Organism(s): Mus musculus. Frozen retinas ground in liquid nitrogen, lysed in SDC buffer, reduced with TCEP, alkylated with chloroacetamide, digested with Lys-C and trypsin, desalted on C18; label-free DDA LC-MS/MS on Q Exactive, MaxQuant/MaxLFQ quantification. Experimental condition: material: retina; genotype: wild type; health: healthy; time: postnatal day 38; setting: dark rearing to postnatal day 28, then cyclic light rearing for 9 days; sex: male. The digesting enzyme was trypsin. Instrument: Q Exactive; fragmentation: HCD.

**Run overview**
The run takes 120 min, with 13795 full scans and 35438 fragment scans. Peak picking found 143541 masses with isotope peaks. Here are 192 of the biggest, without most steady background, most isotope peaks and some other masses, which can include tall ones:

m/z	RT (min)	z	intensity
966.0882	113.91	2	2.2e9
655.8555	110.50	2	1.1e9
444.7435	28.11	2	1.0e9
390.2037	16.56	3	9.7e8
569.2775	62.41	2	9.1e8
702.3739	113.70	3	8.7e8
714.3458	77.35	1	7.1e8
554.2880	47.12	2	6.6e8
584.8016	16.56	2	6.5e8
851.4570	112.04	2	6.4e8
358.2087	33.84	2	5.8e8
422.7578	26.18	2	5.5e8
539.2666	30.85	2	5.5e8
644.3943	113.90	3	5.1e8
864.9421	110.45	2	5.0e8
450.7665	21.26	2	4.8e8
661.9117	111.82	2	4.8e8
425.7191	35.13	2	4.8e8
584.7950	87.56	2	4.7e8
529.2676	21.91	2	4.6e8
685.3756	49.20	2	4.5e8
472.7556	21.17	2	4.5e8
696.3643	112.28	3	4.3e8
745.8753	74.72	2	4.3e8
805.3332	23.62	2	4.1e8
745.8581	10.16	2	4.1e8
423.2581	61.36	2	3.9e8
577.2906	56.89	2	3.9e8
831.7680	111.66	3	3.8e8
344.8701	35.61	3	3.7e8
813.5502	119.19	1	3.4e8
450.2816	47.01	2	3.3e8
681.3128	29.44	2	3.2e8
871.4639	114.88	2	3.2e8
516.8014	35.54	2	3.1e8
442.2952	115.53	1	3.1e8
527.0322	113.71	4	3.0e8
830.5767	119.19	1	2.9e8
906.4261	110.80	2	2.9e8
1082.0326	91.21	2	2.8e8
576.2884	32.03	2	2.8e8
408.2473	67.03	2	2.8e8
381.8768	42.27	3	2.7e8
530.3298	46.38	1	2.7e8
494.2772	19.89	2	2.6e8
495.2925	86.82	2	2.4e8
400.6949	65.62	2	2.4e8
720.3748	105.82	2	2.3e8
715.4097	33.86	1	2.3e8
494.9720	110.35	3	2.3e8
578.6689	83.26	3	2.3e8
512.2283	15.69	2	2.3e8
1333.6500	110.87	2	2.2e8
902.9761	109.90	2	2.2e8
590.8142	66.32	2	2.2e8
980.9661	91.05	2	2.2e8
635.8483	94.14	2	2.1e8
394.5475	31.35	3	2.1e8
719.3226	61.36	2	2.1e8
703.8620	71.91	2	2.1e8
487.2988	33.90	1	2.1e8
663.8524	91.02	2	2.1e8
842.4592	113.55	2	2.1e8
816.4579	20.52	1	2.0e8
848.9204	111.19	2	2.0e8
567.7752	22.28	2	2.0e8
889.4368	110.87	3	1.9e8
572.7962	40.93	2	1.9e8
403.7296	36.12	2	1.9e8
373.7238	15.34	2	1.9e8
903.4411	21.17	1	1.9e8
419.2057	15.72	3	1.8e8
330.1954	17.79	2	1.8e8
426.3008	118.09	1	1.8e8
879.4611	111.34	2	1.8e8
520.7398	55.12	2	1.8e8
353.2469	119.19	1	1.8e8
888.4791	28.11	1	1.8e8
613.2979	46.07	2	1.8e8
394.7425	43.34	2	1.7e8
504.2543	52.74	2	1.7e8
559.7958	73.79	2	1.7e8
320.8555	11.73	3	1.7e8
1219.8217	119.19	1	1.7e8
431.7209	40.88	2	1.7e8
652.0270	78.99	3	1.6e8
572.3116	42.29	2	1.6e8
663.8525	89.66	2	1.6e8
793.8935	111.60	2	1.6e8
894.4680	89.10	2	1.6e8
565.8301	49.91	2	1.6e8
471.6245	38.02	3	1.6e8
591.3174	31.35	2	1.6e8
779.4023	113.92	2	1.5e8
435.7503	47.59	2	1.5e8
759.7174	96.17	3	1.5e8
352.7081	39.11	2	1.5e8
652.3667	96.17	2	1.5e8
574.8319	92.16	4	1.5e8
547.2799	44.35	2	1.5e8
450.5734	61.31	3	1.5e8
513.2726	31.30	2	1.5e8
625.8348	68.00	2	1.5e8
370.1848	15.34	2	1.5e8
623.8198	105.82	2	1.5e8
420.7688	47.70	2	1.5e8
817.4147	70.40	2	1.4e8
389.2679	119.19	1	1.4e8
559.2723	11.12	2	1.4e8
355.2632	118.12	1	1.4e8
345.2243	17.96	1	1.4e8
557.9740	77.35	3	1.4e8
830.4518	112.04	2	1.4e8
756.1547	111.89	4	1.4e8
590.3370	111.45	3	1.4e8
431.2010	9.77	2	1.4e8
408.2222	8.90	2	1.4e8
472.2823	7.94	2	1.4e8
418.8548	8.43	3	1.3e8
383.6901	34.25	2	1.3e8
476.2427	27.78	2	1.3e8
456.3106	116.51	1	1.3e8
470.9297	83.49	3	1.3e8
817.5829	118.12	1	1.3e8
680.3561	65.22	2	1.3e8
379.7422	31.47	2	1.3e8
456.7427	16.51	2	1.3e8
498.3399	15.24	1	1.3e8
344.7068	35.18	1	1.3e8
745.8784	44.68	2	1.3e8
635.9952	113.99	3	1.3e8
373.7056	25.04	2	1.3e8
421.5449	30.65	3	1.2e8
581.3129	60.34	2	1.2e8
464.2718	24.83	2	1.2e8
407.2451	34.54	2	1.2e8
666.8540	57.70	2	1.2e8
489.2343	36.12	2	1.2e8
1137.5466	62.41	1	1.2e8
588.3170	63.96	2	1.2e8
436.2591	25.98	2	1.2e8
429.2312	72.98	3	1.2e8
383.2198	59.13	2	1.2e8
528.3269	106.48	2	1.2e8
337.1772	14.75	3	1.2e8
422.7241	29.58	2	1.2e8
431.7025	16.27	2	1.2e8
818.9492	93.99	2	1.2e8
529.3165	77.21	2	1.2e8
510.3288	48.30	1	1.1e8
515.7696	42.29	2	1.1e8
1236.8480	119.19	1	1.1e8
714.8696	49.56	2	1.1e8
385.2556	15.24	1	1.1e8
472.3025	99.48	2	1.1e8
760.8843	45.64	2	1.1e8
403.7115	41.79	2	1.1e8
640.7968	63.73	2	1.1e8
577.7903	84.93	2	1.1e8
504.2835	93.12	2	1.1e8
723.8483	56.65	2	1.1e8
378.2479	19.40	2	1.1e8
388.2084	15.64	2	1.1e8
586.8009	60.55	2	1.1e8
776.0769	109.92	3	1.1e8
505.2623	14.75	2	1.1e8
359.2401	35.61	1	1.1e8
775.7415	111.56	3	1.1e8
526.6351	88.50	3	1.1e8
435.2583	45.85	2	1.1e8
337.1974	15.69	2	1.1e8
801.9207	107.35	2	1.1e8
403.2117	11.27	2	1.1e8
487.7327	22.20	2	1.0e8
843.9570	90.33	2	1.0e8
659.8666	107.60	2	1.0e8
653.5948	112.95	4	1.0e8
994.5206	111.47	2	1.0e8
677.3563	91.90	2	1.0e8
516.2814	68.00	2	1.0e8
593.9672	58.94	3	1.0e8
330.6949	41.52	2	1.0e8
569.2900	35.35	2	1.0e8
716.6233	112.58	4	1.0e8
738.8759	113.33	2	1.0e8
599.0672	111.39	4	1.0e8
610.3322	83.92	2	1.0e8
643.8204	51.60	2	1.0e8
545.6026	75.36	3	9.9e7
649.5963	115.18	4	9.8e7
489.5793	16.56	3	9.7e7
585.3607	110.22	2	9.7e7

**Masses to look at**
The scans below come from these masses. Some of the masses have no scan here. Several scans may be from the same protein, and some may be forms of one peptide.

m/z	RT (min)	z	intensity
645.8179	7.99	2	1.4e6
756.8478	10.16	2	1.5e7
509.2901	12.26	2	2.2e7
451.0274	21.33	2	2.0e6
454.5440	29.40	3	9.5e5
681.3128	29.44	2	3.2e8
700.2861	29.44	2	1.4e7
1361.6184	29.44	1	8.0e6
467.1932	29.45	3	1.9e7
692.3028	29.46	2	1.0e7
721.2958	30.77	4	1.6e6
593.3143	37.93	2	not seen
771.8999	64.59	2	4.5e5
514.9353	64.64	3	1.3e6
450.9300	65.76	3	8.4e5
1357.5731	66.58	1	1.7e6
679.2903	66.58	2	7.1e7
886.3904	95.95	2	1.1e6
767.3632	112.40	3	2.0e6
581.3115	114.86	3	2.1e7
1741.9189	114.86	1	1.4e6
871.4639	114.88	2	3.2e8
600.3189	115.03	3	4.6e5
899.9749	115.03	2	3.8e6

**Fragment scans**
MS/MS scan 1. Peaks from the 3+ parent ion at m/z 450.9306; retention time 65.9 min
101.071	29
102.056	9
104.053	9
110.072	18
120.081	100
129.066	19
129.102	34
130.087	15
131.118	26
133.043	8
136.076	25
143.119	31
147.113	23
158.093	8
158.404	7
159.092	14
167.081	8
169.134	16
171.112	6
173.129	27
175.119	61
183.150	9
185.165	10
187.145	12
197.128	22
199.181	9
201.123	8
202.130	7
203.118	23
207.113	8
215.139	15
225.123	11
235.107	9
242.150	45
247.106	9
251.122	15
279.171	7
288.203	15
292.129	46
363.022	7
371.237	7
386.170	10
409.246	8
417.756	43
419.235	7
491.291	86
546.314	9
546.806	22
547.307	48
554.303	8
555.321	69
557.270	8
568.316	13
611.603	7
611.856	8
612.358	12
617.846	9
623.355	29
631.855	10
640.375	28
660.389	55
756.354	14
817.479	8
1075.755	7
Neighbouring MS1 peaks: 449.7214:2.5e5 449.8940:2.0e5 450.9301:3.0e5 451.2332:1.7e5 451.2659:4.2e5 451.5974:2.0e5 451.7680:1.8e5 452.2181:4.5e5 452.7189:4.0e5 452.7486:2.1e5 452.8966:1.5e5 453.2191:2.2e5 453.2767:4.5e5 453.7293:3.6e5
Best candidate: AGLQFPVGRIHR
Certainty: 99%
Assigned peaks: y(1) = 175.119, y(7)(2+) = 417.756, y(8)(2+) = 491.291, y(9)(2+) = 555.321, y(10)(2+) = 611.856, y(11)(2+) = 640.375, b(2) = 129.066, b(3) = 242.150, y(1)-NH3 = 158.093, y(7)-NH3 = 817.479, y(7)-NH3(2+) = 409.246, y(9)-NH3(2+) = 546.806, y(11)-NH3(2+) = 631.855, a(2) = 101.071, internal-GL-CO = 143.119, internal-PV-CO = 169.134, internal-GL = 171.112, internal-PV = 197.128, immonium H = 110.072, immonium F = 120.081, y(10)(2+) 13C = 612.358

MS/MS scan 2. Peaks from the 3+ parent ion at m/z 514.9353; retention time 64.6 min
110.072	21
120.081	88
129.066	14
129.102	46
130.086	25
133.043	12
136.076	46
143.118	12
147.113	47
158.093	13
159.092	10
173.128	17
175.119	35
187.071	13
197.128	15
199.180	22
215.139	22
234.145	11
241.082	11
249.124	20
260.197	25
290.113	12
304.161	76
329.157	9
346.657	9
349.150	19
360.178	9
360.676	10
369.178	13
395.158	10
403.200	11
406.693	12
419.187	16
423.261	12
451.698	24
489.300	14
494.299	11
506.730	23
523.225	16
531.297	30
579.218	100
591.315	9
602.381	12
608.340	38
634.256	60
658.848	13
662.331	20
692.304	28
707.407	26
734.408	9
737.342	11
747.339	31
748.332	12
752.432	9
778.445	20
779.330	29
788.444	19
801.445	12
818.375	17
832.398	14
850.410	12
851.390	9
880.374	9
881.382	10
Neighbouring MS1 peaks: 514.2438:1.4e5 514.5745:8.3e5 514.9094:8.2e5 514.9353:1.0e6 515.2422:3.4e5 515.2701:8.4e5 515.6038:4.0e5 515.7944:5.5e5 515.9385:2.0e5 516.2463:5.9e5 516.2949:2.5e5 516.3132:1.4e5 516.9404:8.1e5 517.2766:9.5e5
Best candidate: EEQHQLAVNAYLK
Certainty: 99%
Assigned peaks: y(1) = 147.113, y(2) = 260.197, y(3) = 423.261, y(4) = 494.299, y(5) = 608.340, y(6) = 707.407, y(7) = 778.445, y(1)-H2O = 129.102, y(1)-NH3 = 130.086, y(5)-NH3 = 591.315, b(2)-H2O = 241.082, b(5)-H2O = 634.256, b(6)-H2O = 747.339, b(6)-NH3 = 748.332, b(7)-H2O = 818.375, internal-NAY = 349.150, internal-EQHQ = 523.225, immonium H = 110.072, immonium Y = 136.076
Probable co-eluting peptide: KPASFMTSIC[Carbamidomethyl]DER, 3+, precursor 514.57. Ions: y(1) = 175.119, y(2) = 304.161, y(3) = 419.187, y(4) = 579.218, b(6) = 662.331, y(5) = 692.304, y(6) = 779.330, b(8) = 850.410

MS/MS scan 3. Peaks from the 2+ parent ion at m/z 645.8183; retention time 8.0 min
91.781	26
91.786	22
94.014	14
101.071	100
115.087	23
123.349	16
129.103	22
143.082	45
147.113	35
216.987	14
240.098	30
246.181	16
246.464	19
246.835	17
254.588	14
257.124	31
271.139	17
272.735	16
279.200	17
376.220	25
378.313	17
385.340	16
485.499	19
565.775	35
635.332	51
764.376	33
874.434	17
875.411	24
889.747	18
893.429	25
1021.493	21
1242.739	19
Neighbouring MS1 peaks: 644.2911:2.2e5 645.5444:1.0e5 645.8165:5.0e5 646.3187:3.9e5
Best candidate: AAQQQESATTQK
Certainty: 99%
Assigned peaks: y(1) = 147.113, y(3) = 376.220, y(6) = 635.332, y(7) = 764.376, b(2) = 143.082, b(3) = 271.139, y(1)-H2O = 129.103, y(8)-H2O = 874.434, y(8)-NH3 = 875.411, y(10)-H2O(2+) = 565.775, a(2) = 115.087, immonium Q = 101.071

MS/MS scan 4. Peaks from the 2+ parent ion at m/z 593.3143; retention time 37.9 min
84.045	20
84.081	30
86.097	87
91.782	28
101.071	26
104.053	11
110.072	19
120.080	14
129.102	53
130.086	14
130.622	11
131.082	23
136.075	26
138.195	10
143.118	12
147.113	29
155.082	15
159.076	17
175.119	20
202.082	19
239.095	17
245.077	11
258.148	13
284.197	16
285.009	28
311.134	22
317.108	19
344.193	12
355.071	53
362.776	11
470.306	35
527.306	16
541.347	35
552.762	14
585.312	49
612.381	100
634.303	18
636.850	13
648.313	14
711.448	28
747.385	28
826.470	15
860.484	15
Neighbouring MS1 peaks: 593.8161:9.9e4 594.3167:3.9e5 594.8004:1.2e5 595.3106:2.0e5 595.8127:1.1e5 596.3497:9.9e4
Best candidate: not identified

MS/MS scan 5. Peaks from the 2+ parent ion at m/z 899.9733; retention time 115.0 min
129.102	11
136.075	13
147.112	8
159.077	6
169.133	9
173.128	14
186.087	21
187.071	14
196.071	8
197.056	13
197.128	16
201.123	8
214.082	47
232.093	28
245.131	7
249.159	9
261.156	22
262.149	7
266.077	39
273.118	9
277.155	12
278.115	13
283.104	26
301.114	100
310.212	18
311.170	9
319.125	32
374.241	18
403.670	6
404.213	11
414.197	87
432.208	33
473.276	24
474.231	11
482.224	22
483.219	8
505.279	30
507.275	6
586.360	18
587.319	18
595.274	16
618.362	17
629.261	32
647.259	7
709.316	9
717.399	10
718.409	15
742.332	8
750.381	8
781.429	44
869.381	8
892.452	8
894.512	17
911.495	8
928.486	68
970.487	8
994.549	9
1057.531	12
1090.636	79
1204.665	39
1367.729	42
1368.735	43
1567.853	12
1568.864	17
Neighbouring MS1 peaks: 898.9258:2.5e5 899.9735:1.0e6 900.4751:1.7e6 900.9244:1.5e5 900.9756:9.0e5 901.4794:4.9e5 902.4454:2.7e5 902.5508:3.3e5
Best candidate: [Carbamidomethyl]-SSSIYNPVIYIMLNK
Certainty: 75%
Assigned peaks: y(1) = 147.112, y(2) = 261.156, y(3) = 374.241, y(4) = 505.279, y(5) = 618.362, y(6) = 781.429, y(7) = 894.512, y(9) = 1090.636, y(10) = 1204.665, y(11) = 1367.729, y(13) = 1567.853, b(2) = 232.093, b(3) = 319.125, b(4) = 432.208, b(5) = 595.274, b(6) = 709.316, y(1)-H2O = 129.102, b(2)-H2O = 214.082, b(3)-H2O = 301.114, b(4)-H2O = 414.197, a(4) = 404.213, internal-PV-CO = 169.133, internal-SI-CO = 173.128, internal-PV = 197.128, internal-SI = 201.123, internal-IM = 245.131, internal-IY-CO = 249.159, internal-IY = 277.155, internal-YN = 278.115, internal-PVI = 310.212, internal-NPV = 311.170, internal-PVIY = 473.276, internal-YNPV = 474.231, internal-PVIYI = 586.360, internal-PVIYIM = 717.399, immonium Y = 136.075, y(11) 13C = 1368.735, y(13) 13C = 1568.864

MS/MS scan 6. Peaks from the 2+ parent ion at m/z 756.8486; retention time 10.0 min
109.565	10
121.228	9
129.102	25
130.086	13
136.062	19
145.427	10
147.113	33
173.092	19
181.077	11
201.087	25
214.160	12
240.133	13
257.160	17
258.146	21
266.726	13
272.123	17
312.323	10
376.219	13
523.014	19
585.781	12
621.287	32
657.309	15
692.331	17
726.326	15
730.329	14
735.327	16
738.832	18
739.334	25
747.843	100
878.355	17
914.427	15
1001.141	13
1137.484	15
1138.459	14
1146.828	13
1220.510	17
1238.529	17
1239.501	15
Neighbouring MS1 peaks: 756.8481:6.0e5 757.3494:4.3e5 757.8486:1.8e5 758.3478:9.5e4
Best candidate: EAAAQQQESATTQK + a sodium ion in place of a proton (+21.982 Da) (site open)
Certainty: 90%
Assigned peaks: y(1) = 147.113, y(3) = 376.219, y(8) = 914.427, y(10)(2+) = 585.781, y(11)(2+) = 621.287, y(13)(2+) = 692.331, b(2) = 201.087, b(3) = 272.123, b(8) = 878.355, b(11) = 1137.484, b(12) = 1238.529, y(1)-H2O = 129.102, y(1)-NH3 = 130.086, y(2)-H2O = 257.160, y(2)-NH3 = 258.146, b(12)-H2O = 1220.510, a(2) = 173.092, parent-H2O(2+) = 747.843

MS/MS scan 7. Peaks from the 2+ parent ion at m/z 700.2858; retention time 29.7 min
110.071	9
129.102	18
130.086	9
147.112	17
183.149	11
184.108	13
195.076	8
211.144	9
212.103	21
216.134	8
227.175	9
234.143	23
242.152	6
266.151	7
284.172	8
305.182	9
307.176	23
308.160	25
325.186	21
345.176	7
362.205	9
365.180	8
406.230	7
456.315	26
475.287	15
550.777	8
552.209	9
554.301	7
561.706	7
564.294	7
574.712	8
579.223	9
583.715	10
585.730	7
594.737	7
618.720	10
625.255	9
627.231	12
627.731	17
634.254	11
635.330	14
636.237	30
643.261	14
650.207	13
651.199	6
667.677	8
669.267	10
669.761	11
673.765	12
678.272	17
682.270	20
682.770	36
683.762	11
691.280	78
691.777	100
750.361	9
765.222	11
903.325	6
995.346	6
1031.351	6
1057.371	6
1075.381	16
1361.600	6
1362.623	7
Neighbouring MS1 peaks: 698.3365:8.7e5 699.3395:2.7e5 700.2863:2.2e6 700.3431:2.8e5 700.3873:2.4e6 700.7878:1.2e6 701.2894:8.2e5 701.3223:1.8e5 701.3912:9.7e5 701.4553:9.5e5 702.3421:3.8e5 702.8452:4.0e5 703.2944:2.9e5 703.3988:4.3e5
Best candidate: NPLGDDDASATASK + a calcium ion in place of two protons (+37.947 Da) (site open)
Certainty: 90%
Assigned peaks: y(1) = 147.112, y(2) = 234.143, y(3) = 305.182, y(4) = 406.230, y(6) = 564.294, y(7) = 635.330, y(8) = 750.361, y(9) = 903.325, y(11) = 1075.381, y(12)(2+) = 594.737, y(13)(2+) = 643.261, b(2) = 212.103, b(3) = 325.186, b(6) = 650.207, b(7) = 765.222, y(1)-H2O = 129.102, y(1)-NH3 = 130.086, y(2)-H2O = 216.134, y(11)-H2O = 1057.371, y(12)-H2O(2+) = 585.730, y(13)-H2O(2+) = 634.254, b(2)-NH3 = 195.076, b(3)-H2O = 307.176, b(3)-NH3 = 308.160, b(4)-NH3 = 365.180, a(2) = 184.108, parent-H2O(2+) = 691.280, parent-NH3(2+) = 691.777, internal-PL-CO = 183.149, internal-PL = 211.144

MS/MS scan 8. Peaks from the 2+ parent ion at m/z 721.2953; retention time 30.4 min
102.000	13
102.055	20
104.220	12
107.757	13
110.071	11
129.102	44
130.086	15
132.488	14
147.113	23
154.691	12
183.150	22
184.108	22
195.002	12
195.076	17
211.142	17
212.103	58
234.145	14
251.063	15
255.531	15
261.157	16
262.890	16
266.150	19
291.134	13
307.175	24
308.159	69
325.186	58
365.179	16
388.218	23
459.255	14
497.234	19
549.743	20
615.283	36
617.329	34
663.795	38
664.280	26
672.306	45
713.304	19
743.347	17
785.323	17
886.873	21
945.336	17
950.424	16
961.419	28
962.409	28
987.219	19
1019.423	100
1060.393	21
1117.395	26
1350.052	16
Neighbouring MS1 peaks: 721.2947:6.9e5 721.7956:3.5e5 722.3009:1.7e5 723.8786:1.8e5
Against scan 7, this peptide measures about 42.02 Da heavier. The peaks in common include scan 7's b(2), b(3), y(1) and y(2). Shifted by that mass, divided by the ion's charge: scan 7's y(11) to 1117.395, y(13)(2+) to 664.280.
Best candidate: NPLGDDDASAT[Phospho]ASK
Certainty: 85%
Could also be: NPLGDDDAS[Phospho]ATASK [10%]
The peaks do not settle the modification site.
Assigned peaks under the best match: y(1) = 147.113, y(2) = 234.145, y(10) = 1060.393, y(11) = 1117.395, y(13)(2+) = 664.280, b(2) = 212.103, b(3) = 325.186, b(5) = 497.234, y(1)-H2O = 129.102, y(1)-NH3 = 130.086, y(4)-H3PO4 = 388.218, y(5)-H3PO4 = 459.255, y(7)-H3PO4 = 617.329, y(10)-H3PO4 = 962.409, y(11)-H3PO4 = 1019.423, y(13)-H3PO4(2+) = 615.283, b(2)-NH3 = 195.076, b(3)-H2O = 307.175, b(3)-NH3 = 308.159, b(4)-NH3 = 365.179, a(2) = 184.108, parent-H3PO4(2+) = 672.306, internal-PL-CO = 183.150, internal-PL = 211.142

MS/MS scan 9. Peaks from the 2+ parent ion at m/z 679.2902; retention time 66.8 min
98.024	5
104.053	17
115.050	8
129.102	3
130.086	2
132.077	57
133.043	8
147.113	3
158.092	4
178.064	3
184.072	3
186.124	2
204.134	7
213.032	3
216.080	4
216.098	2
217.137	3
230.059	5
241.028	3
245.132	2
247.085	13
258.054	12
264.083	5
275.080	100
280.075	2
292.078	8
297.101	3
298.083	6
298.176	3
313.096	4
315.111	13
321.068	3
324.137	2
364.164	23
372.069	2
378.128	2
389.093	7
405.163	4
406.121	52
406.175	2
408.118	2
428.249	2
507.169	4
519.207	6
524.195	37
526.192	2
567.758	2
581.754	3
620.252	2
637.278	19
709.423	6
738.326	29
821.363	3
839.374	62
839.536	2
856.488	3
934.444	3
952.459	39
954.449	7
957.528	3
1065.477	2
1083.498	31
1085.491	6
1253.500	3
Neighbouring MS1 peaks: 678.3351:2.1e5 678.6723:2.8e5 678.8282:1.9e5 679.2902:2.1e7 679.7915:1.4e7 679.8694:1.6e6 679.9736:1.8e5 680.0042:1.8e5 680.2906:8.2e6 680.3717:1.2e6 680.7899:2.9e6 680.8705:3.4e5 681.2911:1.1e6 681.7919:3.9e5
Best candidate: NC[Carbamidomethyl]MLTTLC[Carbamidomethyl]C[Carbamidomethyl]GK
Certainty: 99%
Assigned peaks: y(1) = 147.113, y(2) = 204.134, y(3) = 364.164, y(4) = 524.195, y(5) = 637.278, y(6) = 738.326, y(7) = 839.374, y(8) = 952.459, y(9) = 1083.498, b(2) = 275.080, b(3) = 406.121, b(4) = 519.207, b(5) = 620.252, y(1)-H2O = 129.102, y(1)-NH3 = 130.086, y(2)-H2O = 186.124, y(4)-NH3 = 507.169, y(7)-H2O = 821.363, y(8)-H2O = 934.444, b(2)-NH3 = 258.054, b(3)-NH3 = 389.093, a(2) = 247.085, a(3) = 378.128, internal-ML-CO = 217.137, internal-ML = 245.132, internal-C[Carbamidomethyl]M-CO = 264.083, internal-C[Carbamidomethyl]M = 292.078, internal-C[Carbamidomethyl]C[Carbamidomethyl] = 321.068, internal-C[Carbamidomethyl]ML = 405.163, immonium M = 104.053, immonium C(cam) = 133.043

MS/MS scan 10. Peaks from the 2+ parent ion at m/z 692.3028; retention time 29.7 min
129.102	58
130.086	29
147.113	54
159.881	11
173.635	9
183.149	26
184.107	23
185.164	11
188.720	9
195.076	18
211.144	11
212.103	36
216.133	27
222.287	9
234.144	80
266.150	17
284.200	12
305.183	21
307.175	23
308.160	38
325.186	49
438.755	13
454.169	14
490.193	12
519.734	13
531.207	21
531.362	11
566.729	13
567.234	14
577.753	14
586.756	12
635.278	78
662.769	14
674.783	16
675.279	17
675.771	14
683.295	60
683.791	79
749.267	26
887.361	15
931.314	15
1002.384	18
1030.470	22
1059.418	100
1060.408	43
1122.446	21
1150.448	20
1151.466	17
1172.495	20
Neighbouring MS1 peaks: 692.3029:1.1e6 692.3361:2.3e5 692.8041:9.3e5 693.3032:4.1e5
Relative to scan 7, this peptide measures about 15.97 Da lighter. The peaks in common include scan 7's b(2), b(3), y(1), y(2) and y(3). Shifted by that mass, divided by the ion's charge: that scan's b(7) to 749.267, y(9) to 887.361, y(11) to 1059.418, y(12)(2+) to 586.756, y(13)(2+) to 635.278.
Best candidate: NPLGDDDASATASK, carrying a sodium ion in place of a proton (+21.982 Da) at an undetermined site
Certainty: 90%
Assigned peaks: y(1) = 147.113, y(2) = 234.144, y(3) = 305.183, y(9) = 887.361, y(10) = 1002.384, y(11) = 1059.418, y(12) = 1172.495, y(12)(2+) = 586.756, y(13)(2+) = 635.278, b(2) = 212.103, b(3) = 325.186, b(7) = 749.267, b(12) = 1150.448, y(1)-H2O = 129.102, y(1)-NH3 = 130.086, y(2)-H2O = 216.133, y(12)-H2O(2+) = 577.753, b(2)-NH3 = 195.076, b(3)-H2O = 307.175, b(3)-NH3 = 308.160, a(2) = 184.107, parent-H2O(2+) = 683.295, parent-NH3(2+) = 683.791, internal-PL-CO = 183.149, internal-PL = 211.144

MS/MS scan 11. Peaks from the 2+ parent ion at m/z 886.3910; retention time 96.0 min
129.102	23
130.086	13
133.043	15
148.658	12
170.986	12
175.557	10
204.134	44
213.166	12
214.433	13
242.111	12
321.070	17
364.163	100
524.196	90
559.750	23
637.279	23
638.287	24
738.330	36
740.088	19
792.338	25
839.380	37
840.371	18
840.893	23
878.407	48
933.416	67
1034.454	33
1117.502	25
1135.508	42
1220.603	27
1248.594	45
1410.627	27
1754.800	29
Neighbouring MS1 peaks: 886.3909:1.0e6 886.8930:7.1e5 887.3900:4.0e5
Compared with scan 9, the neutral mass is about 414.20 Da heavier. Shared peaks include that scan's y(2), y(3), y(4), y(5), y(6) and y(7). Moved by the same mass: scan 9's b(4) to 933.416 (b(7) here), b(5) to 1034.454 (b(8) here).
Best candidate: [Gln->pyro-Glu]-QFRNC[Carbamidomethyl]MLTTLC[Carbamidomethyl]C[Carbamidomethyl]GK
Certainty: 90%
Assigned peaks: y(2) = 204.134, y(3) = 364.163, y(4) = 524.196, y(5) = 637.279, y(6) = 738.330, y(7) = 839.380, b(7) = 933.416, b(8) = 1034.454, b(9) = 1135.508, b(10) = 1248.594, y(1)-H2O = 129.102, y(1)-NH3 = 130.086, b(9)-H2O = 1117.502, b(9)-NH3(2+) = 559.750, internal-C[Carbamidomethyl]C[Carbamidomethyl] = 321.070, immonium C(cam) = 133.043

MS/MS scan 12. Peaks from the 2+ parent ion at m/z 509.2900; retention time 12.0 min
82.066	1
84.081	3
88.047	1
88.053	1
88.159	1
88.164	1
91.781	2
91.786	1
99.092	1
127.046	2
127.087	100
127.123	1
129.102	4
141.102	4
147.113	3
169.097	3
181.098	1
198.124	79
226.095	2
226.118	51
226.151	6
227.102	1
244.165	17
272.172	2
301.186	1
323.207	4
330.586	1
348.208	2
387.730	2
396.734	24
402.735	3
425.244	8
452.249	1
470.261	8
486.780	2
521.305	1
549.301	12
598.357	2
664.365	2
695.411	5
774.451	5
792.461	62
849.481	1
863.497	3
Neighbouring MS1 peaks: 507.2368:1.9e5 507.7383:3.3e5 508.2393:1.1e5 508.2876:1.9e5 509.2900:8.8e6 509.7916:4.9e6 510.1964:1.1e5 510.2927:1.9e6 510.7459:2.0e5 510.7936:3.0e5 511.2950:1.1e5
Best candidate: QPKKSSQSK
Certainty: 60%
Could also be: PQKKSSQSK [5%]
The order of two neighbouring residues is in doubt.
Assigned peaks under the best match: y(1) = 147.113, y(6) = 664.365, y(7) = 792.461, y(7)(2+) = 396.734, b(2) = 226.118, y(1)-H2O = 129.102, y(7)-H2O = 774.451, y(7)-H2O(2+) = 387.730, a(2) = 198.124, immonium K-NH3 = 84.081

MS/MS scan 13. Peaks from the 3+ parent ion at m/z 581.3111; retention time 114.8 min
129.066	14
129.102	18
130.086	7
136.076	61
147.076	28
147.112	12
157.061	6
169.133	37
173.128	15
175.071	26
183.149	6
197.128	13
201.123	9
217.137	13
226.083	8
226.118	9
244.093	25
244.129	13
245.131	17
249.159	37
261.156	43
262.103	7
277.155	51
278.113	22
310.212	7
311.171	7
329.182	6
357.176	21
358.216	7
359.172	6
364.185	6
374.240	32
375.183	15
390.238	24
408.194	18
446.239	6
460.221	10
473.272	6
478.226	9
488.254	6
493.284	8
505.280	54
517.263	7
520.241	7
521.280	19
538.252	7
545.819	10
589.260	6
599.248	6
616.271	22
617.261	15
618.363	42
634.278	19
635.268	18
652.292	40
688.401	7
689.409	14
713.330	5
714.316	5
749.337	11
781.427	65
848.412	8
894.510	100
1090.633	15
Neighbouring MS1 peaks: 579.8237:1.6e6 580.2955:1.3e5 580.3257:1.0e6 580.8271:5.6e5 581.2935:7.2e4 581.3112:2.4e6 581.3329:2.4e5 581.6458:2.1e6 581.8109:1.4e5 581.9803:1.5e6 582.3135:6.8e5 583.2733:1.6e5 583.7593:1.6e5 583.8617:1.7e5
Best candidate: SSSIYNPVIYIMLNK
Certainty: 99%
Assigned peaks: y(1) = 147.112, y(2) = 261.156, y(3) = 374.240, y(4) = 505.280, y(5) = 618.363, y(6) = 781.427, y(7) = 894.510, y(9) = 1090.633, y(9)(2+) = 545.819, b(2) = 175.071, b(3) = 262.103, b(4) = 375.183, b(5) = 538.252, b(6) = 652.292, b(8) = 848.412, y(1)-H2O = 129.102, y(1)-NH3 = 130.086, y(2)-NH3 = 244.129, y(4)-NH3 = 488.254, b(2)-H2O = 157.061, b(3)-H2O = 244.093, b(4)-H2O = 357.176, b(5)-H2O = 520.241, b(6)-H2O = 634.278, b(6)-NH3 = 635.268, a(2) = 147.076, internal-PV-CO = 169.133, internal-SI-CO = 173.128, internal-PV = 197.128, internal-SI = 201.123, internal-IM-CO = 217.137, internal-IM = 245.131, internal-IY-CO = 249.159, internal-IY = 277.155, internal-YN = 278.113, internal-PVI = 310.212, internal-NPV = 311.171, internal-IML = 358.216, internal-MLN = 359.172, internal-SIY = 364.185, internal-IYI = 390.238, internal-YIM = 408.194, internal-PVIY = 473.272, internal-SIYN = 478.226, internal-IYIM = 521.280, immonium Y = 136.076

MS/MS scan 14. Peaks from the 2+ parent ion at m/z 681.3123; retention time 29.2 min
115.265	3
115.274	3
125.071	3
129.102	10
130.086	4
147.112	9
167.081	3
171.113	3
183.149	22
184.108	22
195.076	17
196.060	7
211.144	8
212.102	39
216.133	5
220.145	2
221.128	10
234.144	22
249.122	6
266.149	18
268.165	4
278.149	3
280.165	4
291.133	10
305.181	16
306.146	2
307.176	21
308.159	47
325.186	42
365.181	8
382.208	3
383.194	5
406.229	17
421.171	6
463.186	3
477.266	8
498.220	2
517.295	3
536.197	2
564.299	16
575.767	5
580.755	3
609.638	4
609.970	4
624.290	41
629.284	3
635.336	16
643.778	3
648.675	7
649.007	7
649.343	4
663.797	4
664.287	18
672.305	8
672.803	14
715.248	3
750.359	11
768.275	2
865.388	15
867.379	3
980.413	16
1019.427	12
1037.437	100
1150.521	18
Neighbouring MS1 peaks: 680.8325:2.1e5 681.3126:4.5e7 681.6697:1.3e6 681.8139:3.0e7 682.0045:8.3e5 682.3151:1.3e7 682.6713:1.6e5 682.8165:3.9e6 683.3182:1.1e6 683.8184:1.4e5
Against scan 10, this peptide measures about 21.98 Da lighter. Shared peaks include that scan's b(2), b(3), y(1), y(2) and y(3). Shifted by that mass, divided by the ion's charge: scan 10's y(9) to 865.388, y(10) to 980.413, y(11) to 1037.437, y(12) to 1150.521, y(12)(2+) to 575.767.
Best candidate: NPLGDDDASATASK
Certainty: 99%
Assigned peaks: y(1) = 147.112, y(2) = 234.144, y(3) = 305.181, y(4) = 406.229, y(5) = 477.266, y(6) = 564.299, y(7) = 635.336, y(8) = 750.359, y(9) = 865.388, y(10) = 980.413, y(11) = 1037.437, y(12) = 1150.521, y(12)(2+) = 575.767, y(13)(2+) = 624.290, b(2) = 212.102, b(3) = 325.186, b(4) = 382.208, y(1)-H2O = 129.102, y(1)-NH3 = 130.086, y(2)-H2O = 216.133, y(11)-H2O = 1019.427, b(2)-NH3 = 195.076, b(3)-H2O = 307.176, b(3)-NH3 = 308.159, b(4)-NH3 = 365.181, a(2) = 184.108, parent-H2O(2+) = 672.305, parent-NH3(2+) = 672.803, internal-LG = 171.113, internal-PL-CO = 183.149, internal-PL = 211.144, internal-PLG = 268.165, internal-PLGD = 383.194, internal-PLGDD = 498.220

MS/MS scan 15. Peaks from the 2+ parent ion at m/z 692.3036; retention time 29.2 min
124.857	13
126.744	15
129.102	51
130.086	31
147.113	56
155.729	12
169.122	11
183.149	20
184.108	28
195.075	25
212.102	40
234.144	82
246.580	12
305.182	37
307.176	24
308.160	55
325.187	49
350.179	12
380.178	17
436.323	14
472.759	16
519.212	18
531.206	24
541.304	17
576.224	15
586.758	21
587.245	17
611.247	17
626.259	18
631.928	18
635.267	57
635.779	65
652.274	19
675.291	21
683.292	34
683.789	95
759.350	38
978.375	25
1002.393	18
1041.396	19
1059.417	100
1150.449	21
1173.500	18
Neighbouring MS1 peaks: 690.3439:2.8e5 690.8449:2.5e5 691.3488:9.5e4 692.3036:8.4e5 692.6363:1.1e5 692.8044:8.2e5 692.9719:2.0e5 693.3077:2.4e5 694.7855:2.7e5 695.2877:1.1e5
The same precursor as scan 10. A modification may sit on another residue here, which would move the fragments between the two sites. Shared peaks include scan 10's b(3), b(12), y(1), y(2), y(3), y(10), y(11) and y(12)(2+).
Best candidate: NPLGDDDASATASK plus a sodium ion in place of a proton (+21.982 Da), site not determined
Certainty: 90%
Assigned peaks: y(1) = 147.113, y(2) = 234.144, y(3) = 305.182, y(10) = 1002.393, y(11) = 1059.417, y(12)(2+) = 586.758, b(2) = 212.102, b(3) = 325.187, b(5) = 519.212, b(10) = 978.375, b(12) = 1150.449, y(1)-H2O = 129.102, y(1)-NH3 = 130.086, y(11)-H2O = 1041.396, b(2)-NH3 = 195.075, b(3)-H2O = 307.176, b(3)-NH3 = 308.160, a(2) = 184.108, parent-H2O(2+) = 683.292, parent-NH3(2+) = 683.789

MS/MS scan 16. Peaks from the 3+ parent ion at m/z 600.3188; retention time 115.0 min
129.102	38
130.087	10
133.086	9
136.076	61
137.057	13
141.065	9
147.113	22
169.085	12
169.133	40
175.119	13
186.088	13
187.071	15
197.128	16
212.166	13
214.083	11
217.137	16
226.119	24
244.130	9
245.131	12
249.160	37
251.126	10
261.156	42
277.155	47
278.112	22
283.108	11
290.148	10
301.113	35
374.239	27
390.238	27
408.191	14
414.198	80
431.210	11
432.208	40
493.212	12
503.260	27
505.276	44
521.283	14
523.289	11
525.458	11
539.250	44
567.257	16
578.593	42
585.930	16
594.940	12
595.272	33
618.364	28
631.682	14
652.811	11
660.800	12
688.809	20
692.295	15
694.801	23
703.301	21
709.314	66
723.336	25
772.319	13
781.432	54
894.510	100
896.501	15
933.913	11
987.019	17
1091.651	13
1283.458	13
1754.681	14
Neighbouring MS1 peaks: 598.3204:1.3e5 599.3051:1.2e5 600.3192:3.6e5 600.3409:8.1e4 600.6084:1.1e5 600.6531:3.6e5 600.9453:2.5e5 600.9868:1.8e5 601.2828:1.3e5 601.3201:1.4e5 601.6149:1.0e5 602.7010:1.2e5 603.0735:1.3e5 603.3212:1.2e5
Relative to scan 13, this peptide measures about 57.02 Da heavier. Shared peaks include that scan's y(1), y(2), y(3), y(4), y(5), y(6) and y(7). Moved by the same mass: that scan's b(4) to 432.208, b(5) to 595.272, b(6) to 709.314.
Best candidate: [Carbamidomethyl]-SSSIYNPVIYIMLNK
Certainty: 75%
Assigned peaks: y(1) = 147.113, y(2) = 261.156, y(3) = 374.239, y(4) = 505.276, y(5) = 618.364, y(6) = 781.432, y(7) = 894.510, y(13)(3+) = 523.289, b(4) = 432.208, b(5) = 595.272, b(6) = 709.314, y(1)-H2O = 129.102, y(1)-NH3 = 130.087, y(2)-NH3 = 244.130, b(2)-H2O = 214.083, b(3)-H2O = 301.113, b(4)-H2O = 414.198, internal-PV-CO = 169.133, internal-PV = 197.128, internal-IM-CO = 217.137, internal-IM = 245.131, internal-IY-CO = 249.160, internal-IY = 277.155, internal-YN = 278.112, internal-IYI = 390.238, immonium Y = 136.076

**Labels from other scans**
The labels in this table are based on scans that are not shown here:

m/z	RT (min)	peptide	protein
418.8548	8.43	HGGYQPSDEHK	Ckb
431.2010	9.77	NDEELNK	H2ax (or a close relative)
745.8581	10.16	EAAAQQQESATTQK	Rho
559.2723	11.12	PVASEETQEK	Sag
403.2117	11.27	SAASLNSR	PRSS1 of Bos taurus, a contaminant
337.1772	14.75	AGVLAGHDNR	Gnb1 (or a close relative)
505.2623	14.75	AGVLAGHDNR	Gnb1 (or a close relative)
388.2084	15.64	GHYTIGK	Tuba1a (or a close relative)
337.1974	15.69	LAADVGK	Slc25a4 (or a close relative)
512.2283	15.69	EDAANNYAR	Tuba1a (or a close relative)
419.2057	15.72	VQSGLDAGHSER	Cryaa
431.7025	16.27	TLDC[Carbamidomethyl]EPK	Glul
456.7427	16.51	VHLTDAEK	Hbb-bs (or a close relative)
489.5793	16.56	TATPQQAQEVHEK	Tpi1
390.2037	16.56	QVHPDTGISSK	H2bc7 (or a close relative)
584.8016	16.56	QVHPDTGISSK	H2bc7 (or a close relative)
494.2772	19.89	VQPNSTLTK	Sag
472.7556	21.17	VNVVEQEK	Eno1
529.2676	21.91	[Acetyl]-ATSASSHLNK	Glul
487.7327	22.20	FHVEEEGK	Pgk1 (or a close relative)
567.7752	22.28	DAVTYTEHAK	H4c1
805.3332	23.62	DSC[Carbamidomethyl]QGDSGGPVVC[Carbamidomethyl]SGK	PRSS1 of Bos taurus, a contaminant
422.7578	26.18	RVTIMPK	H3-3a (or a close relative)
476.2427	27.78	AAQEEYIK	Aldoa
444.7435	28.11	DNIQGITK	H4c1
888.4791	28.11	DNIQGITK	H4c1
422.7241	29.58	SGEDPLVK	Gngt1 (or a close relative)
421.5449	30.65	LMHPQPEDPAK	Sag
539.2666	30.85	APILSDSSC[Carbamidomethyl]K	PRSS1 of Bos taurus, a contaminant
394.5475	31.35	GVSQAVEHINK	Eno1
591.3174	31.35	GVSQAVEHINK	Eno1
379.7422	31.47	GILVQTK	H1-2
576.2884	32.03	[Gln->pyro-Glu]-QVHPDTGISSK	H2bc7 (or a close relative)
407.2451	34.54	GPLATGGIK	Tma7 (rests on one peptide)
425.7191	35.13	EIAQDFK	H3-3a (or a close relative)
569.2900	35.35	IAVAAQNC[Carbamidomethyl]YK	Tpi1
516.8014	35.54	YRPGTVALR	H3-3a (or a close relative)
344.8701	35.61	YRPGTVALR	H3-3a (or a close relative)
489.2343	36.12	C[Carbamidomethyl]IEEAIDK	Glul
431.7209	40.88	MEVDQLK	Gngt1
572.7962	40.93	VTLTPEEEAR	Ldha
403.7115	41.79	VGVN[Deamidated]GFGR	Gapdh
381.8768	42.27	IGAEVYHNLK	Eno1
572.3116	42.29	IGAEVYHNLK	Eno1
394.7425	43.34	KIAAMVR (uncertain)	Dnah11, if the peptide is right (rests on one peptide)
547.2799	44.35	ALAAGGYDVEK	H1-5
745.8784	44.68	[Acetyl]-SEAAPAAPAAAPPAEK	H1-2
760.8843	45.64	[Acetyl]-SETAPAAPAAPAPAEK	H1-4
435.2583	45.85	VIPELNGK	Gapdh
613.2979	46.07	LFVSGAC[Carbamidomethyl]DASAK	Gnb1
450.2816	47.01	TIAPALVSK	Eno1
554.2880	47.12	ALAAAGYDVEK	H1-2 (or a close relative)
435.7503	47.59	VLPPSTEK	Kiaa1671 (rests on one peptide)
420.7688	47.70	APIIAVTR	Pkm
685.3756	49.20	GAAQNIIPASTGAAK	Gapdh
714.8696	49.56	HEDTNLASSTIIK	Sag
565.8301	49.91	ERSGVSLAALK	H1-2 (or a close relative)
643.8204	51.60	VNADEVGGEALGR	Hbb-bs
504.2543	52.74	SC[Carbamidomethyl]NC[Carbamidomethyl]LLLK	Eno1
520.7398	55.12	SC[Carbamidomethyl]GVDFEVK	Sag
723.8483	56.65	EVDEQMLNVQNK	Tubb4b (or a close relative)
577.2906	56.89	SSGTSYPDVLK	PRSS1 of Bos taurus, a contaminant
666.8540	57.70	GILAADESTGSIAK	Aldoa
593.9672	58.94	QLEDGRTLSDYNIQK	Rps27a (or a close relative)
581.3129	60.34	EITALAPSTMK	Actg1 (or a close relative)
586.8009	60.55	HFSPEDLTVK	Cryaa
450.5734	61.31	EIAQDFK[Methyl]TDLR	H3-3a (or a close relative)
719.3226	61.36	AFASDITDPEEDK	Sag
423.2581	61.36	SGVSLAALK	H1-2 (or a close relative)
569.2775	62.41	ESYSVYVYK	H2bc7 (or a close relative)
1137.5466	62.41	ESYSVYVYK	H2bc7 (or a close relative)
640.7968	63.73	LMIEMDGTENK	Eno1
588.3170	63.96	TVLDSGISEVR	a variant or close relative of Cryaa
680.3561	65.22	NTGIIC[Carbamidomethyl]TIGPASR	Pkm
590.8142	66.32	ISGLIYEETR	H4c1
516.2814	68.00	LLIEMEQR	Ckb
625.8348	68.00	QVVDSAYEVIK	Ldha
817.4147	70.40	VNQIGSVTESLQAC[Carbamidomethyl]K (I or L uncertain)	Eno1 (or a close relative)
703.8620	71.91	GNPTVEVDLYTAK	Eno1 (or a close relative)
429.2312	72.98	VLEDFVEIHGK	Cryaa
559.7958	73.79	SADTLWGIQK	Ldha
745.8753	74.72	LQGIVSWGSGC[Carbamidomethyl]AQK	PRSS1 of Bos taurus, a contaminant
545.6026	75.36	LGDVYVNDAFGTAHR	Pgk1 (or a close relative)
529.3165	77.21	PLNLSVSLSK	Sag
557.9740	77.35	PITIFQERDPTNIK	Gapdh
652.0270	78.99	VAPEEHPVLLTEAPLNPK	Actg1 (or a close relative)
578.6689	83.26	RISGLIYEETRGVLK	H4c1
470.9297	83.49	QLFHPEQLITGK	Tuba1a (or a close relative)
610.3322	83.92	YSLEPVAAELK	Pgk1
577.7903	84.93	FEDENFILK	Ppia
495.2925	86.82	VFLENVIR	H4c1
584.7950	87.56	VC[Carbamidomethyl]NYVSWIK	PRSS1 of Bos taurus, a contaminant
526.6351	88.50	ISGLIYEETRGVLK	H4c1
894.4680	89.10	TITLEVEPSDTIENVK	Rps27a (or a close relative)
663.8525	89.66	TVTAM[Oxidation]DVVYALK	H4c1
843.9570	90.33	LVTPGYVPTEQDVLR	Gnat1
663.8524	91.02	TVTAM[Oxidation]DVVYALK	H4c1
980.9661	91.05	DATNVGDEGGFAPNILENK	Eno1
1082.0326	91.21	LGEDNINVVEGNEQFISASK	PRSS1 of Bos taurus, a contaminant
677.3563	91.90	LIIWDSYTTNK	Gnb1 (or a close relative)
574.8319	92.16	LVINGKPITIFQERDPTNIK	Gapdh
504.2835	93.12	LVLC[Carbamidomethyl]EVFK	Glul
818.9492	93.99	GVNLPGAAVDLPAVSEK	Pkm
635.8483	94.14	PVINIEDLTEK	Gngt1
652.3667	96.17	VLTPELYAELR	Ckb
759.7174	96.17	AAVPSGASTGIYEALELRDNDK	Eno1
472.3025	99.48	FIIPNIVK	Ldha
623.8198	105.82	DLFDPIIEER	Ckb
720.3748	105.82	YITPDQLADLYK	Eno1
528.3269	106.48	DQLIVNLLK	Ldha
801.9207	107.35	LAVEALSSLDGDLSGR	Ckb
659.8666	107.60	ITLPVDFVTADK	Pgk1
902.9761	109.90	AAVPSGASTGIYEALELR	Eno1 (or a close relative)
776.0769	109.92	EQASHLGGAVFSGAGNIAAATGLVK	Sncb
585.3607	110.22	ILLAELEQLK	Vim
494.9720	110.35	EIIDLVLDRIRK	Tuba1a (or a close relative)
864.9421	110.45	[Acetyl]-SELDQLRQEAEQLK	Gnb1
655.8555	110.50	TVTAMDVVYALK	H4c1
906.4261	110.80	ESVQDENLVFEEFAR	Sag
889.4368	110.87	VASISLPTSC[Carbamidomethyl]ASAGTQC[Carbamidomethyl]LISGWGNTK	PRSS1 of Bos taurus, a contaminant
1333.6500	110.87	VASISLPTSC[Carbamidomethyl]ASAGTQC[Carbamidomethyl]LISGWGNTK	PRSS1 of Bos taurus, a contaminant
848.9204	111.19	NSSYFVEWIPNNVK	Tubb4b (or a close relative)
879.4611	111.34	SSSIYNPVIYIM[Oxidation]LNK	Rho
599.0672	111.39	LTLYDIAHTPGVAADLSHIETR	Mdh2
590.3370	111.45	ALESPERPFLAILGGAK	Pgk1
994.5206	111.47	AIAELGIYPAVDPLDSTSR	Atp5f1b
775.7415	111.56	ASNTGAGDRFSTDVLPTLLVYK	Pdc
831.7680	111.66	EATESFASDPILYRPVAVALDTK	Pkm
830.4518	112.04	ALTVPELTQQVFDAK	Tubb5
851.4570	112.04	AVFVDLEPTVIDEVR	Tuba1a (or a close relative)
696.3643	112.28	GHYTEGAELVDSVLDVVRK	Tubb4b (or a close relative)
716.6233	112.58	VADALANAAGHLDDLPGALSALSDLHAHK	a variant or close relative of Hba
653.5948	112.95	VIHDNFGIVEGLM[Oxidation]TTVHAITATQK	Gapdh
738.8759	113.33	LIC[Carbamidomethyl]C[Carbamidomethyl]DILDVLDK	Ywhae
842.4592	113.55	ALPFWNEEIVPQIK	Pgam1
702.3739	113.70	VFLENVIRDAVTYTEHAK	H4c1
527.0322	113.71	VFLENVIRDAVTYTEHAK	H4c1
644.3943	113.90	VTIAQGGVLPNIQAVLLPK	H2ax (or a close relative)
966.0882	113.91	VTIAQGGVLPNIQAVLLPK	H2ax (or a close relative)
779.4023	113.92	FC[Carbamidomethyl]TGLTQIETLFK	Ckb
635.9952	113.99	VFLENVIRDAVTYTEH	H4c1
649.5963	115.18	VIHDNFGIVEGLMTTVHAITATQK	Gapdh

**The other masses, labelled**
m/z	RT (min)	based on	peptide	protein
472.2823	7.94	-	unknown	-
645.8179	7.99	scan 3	AAQQQESATTQK	Rho (or a close relative)
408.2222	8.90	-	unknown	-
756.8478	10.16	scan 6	EAAAQQQESATTQK + a sodium ion in place of a proton (+21.982 Da) (site open)	Rho
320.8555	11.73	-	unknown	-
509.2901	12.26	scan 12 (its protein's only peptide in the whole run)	QPKKSSQSK (uncertain)	Spata31h1, if the peptide is right (rests on one peptide)
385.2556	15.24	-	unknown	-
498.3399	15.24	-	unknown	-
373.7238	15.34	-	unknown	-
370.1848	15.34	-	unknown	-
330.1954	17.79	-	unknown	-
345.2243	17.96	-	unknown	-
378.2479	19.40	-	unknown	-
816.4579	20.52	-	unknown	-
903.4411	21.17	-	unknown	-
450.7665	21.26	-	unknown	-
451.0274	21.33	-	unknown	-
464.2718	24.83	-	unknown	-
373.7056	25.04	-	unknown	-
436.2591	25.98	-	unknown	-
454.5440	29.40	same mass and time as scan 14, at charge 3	NPLGDDDASATASK	Rho
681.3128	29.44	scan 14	NPLGDDDASATASK	Rho
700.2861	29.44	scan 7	NPLGDDDASATASK with a calcium ion in place of two protons (+37.947 Da) (unlocalised)	Rho
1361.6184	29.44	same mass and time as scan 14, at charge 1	NPLGDDDASATASK	Rho
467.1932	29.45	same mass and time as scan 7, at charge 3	NPLGDDDASATASK with a calcium ion in place of two protons (+37.947 Da) (unlocalised)	Rho
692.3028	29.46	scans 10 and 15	NPLGDDDASATASK plus a sodium ion in place of a proton (+21.982 Da), site not determined	Rho
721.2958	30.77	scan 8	NPLGDDDASAT[Phospho]ASK (site uncertain)	Rho
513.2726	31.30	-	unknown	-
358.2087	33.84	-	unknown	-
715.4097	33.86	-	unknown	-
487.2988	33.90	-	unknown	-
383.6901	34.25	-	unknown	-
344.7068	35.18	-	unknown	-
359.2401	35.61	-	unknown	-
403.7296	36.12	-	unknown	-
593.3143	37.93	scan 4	unknown	-
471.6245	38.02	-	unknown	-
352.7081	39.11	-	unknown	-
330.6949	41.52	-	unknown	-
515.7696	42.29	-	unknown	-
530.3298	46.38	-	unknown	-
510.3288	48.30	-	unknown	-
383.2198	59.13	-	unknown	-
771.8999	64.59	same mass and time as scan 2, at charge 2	EEQHQLAVNAYLK	Eif3a
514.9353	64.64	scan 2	EEQHQLAVNAYLK	Eif3a
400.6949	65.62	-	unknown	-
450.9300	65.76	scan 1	AGLQFPVGRIHR	H2az1 (or a close relative)
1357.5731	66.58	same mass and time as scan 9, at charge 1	NC[Carbamidomethyl]MLTTLC[Carbamidomethyl]C[Carbamidomethyl]GK	Rho
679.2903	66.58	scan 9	NC[Carbamidomethyl]MLTTLC[Carbamidomethyl]C[Carbamidomethyl]GK	Rho
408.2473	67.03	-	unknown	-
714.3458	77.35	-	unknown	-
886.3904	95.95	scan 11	[Gln->pyro-Glu]-QFRNC[Carbamidomethyl]MLTTLC[Carbamidomethyl]C[Carbamidomethyl]GK	Rho
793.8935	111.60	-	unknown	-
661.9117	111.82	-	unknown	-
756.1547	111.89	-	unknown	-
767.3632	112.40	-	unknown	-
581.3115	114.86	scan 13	SSSIYNPVIYIMLNK	Rho
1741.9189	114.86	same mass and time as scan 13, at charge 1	SSSIYNPVIYIMLNK	Rho
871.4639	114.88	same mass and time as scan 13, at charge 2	SSSIYNPVIYIMLNK	Rho
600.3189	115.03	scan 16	[Carbamidomethyl]-SSSIYNPVIYIMLNK (uncertain)	Rho, if the peptide is right
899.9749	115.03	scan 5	[Carbamidomethyl]-SSSIYNPVIYIMLNK (uncertain)	Rho, if the peptide is right
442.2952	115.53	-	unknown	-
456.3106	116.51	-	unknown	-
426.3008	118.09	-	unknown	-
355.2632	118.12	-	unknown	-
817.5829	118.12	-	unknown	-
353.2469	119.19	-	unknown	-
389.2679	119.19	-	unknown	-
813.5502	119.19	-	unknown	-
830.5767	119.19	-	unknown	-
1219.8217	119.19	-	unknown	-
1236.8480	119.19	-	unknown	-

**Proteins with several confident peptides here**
- Scans 3, 6, 7, 8, 9, 10, 11, 13, 14 and 15: 6 peptides of Rhodopsin (Rho, P15409). These scans cover residues 232-245 and 297-339 of its 348 residues. 1 of the peptides could also come from a close relative. Scans 5 and 16 may belong here too.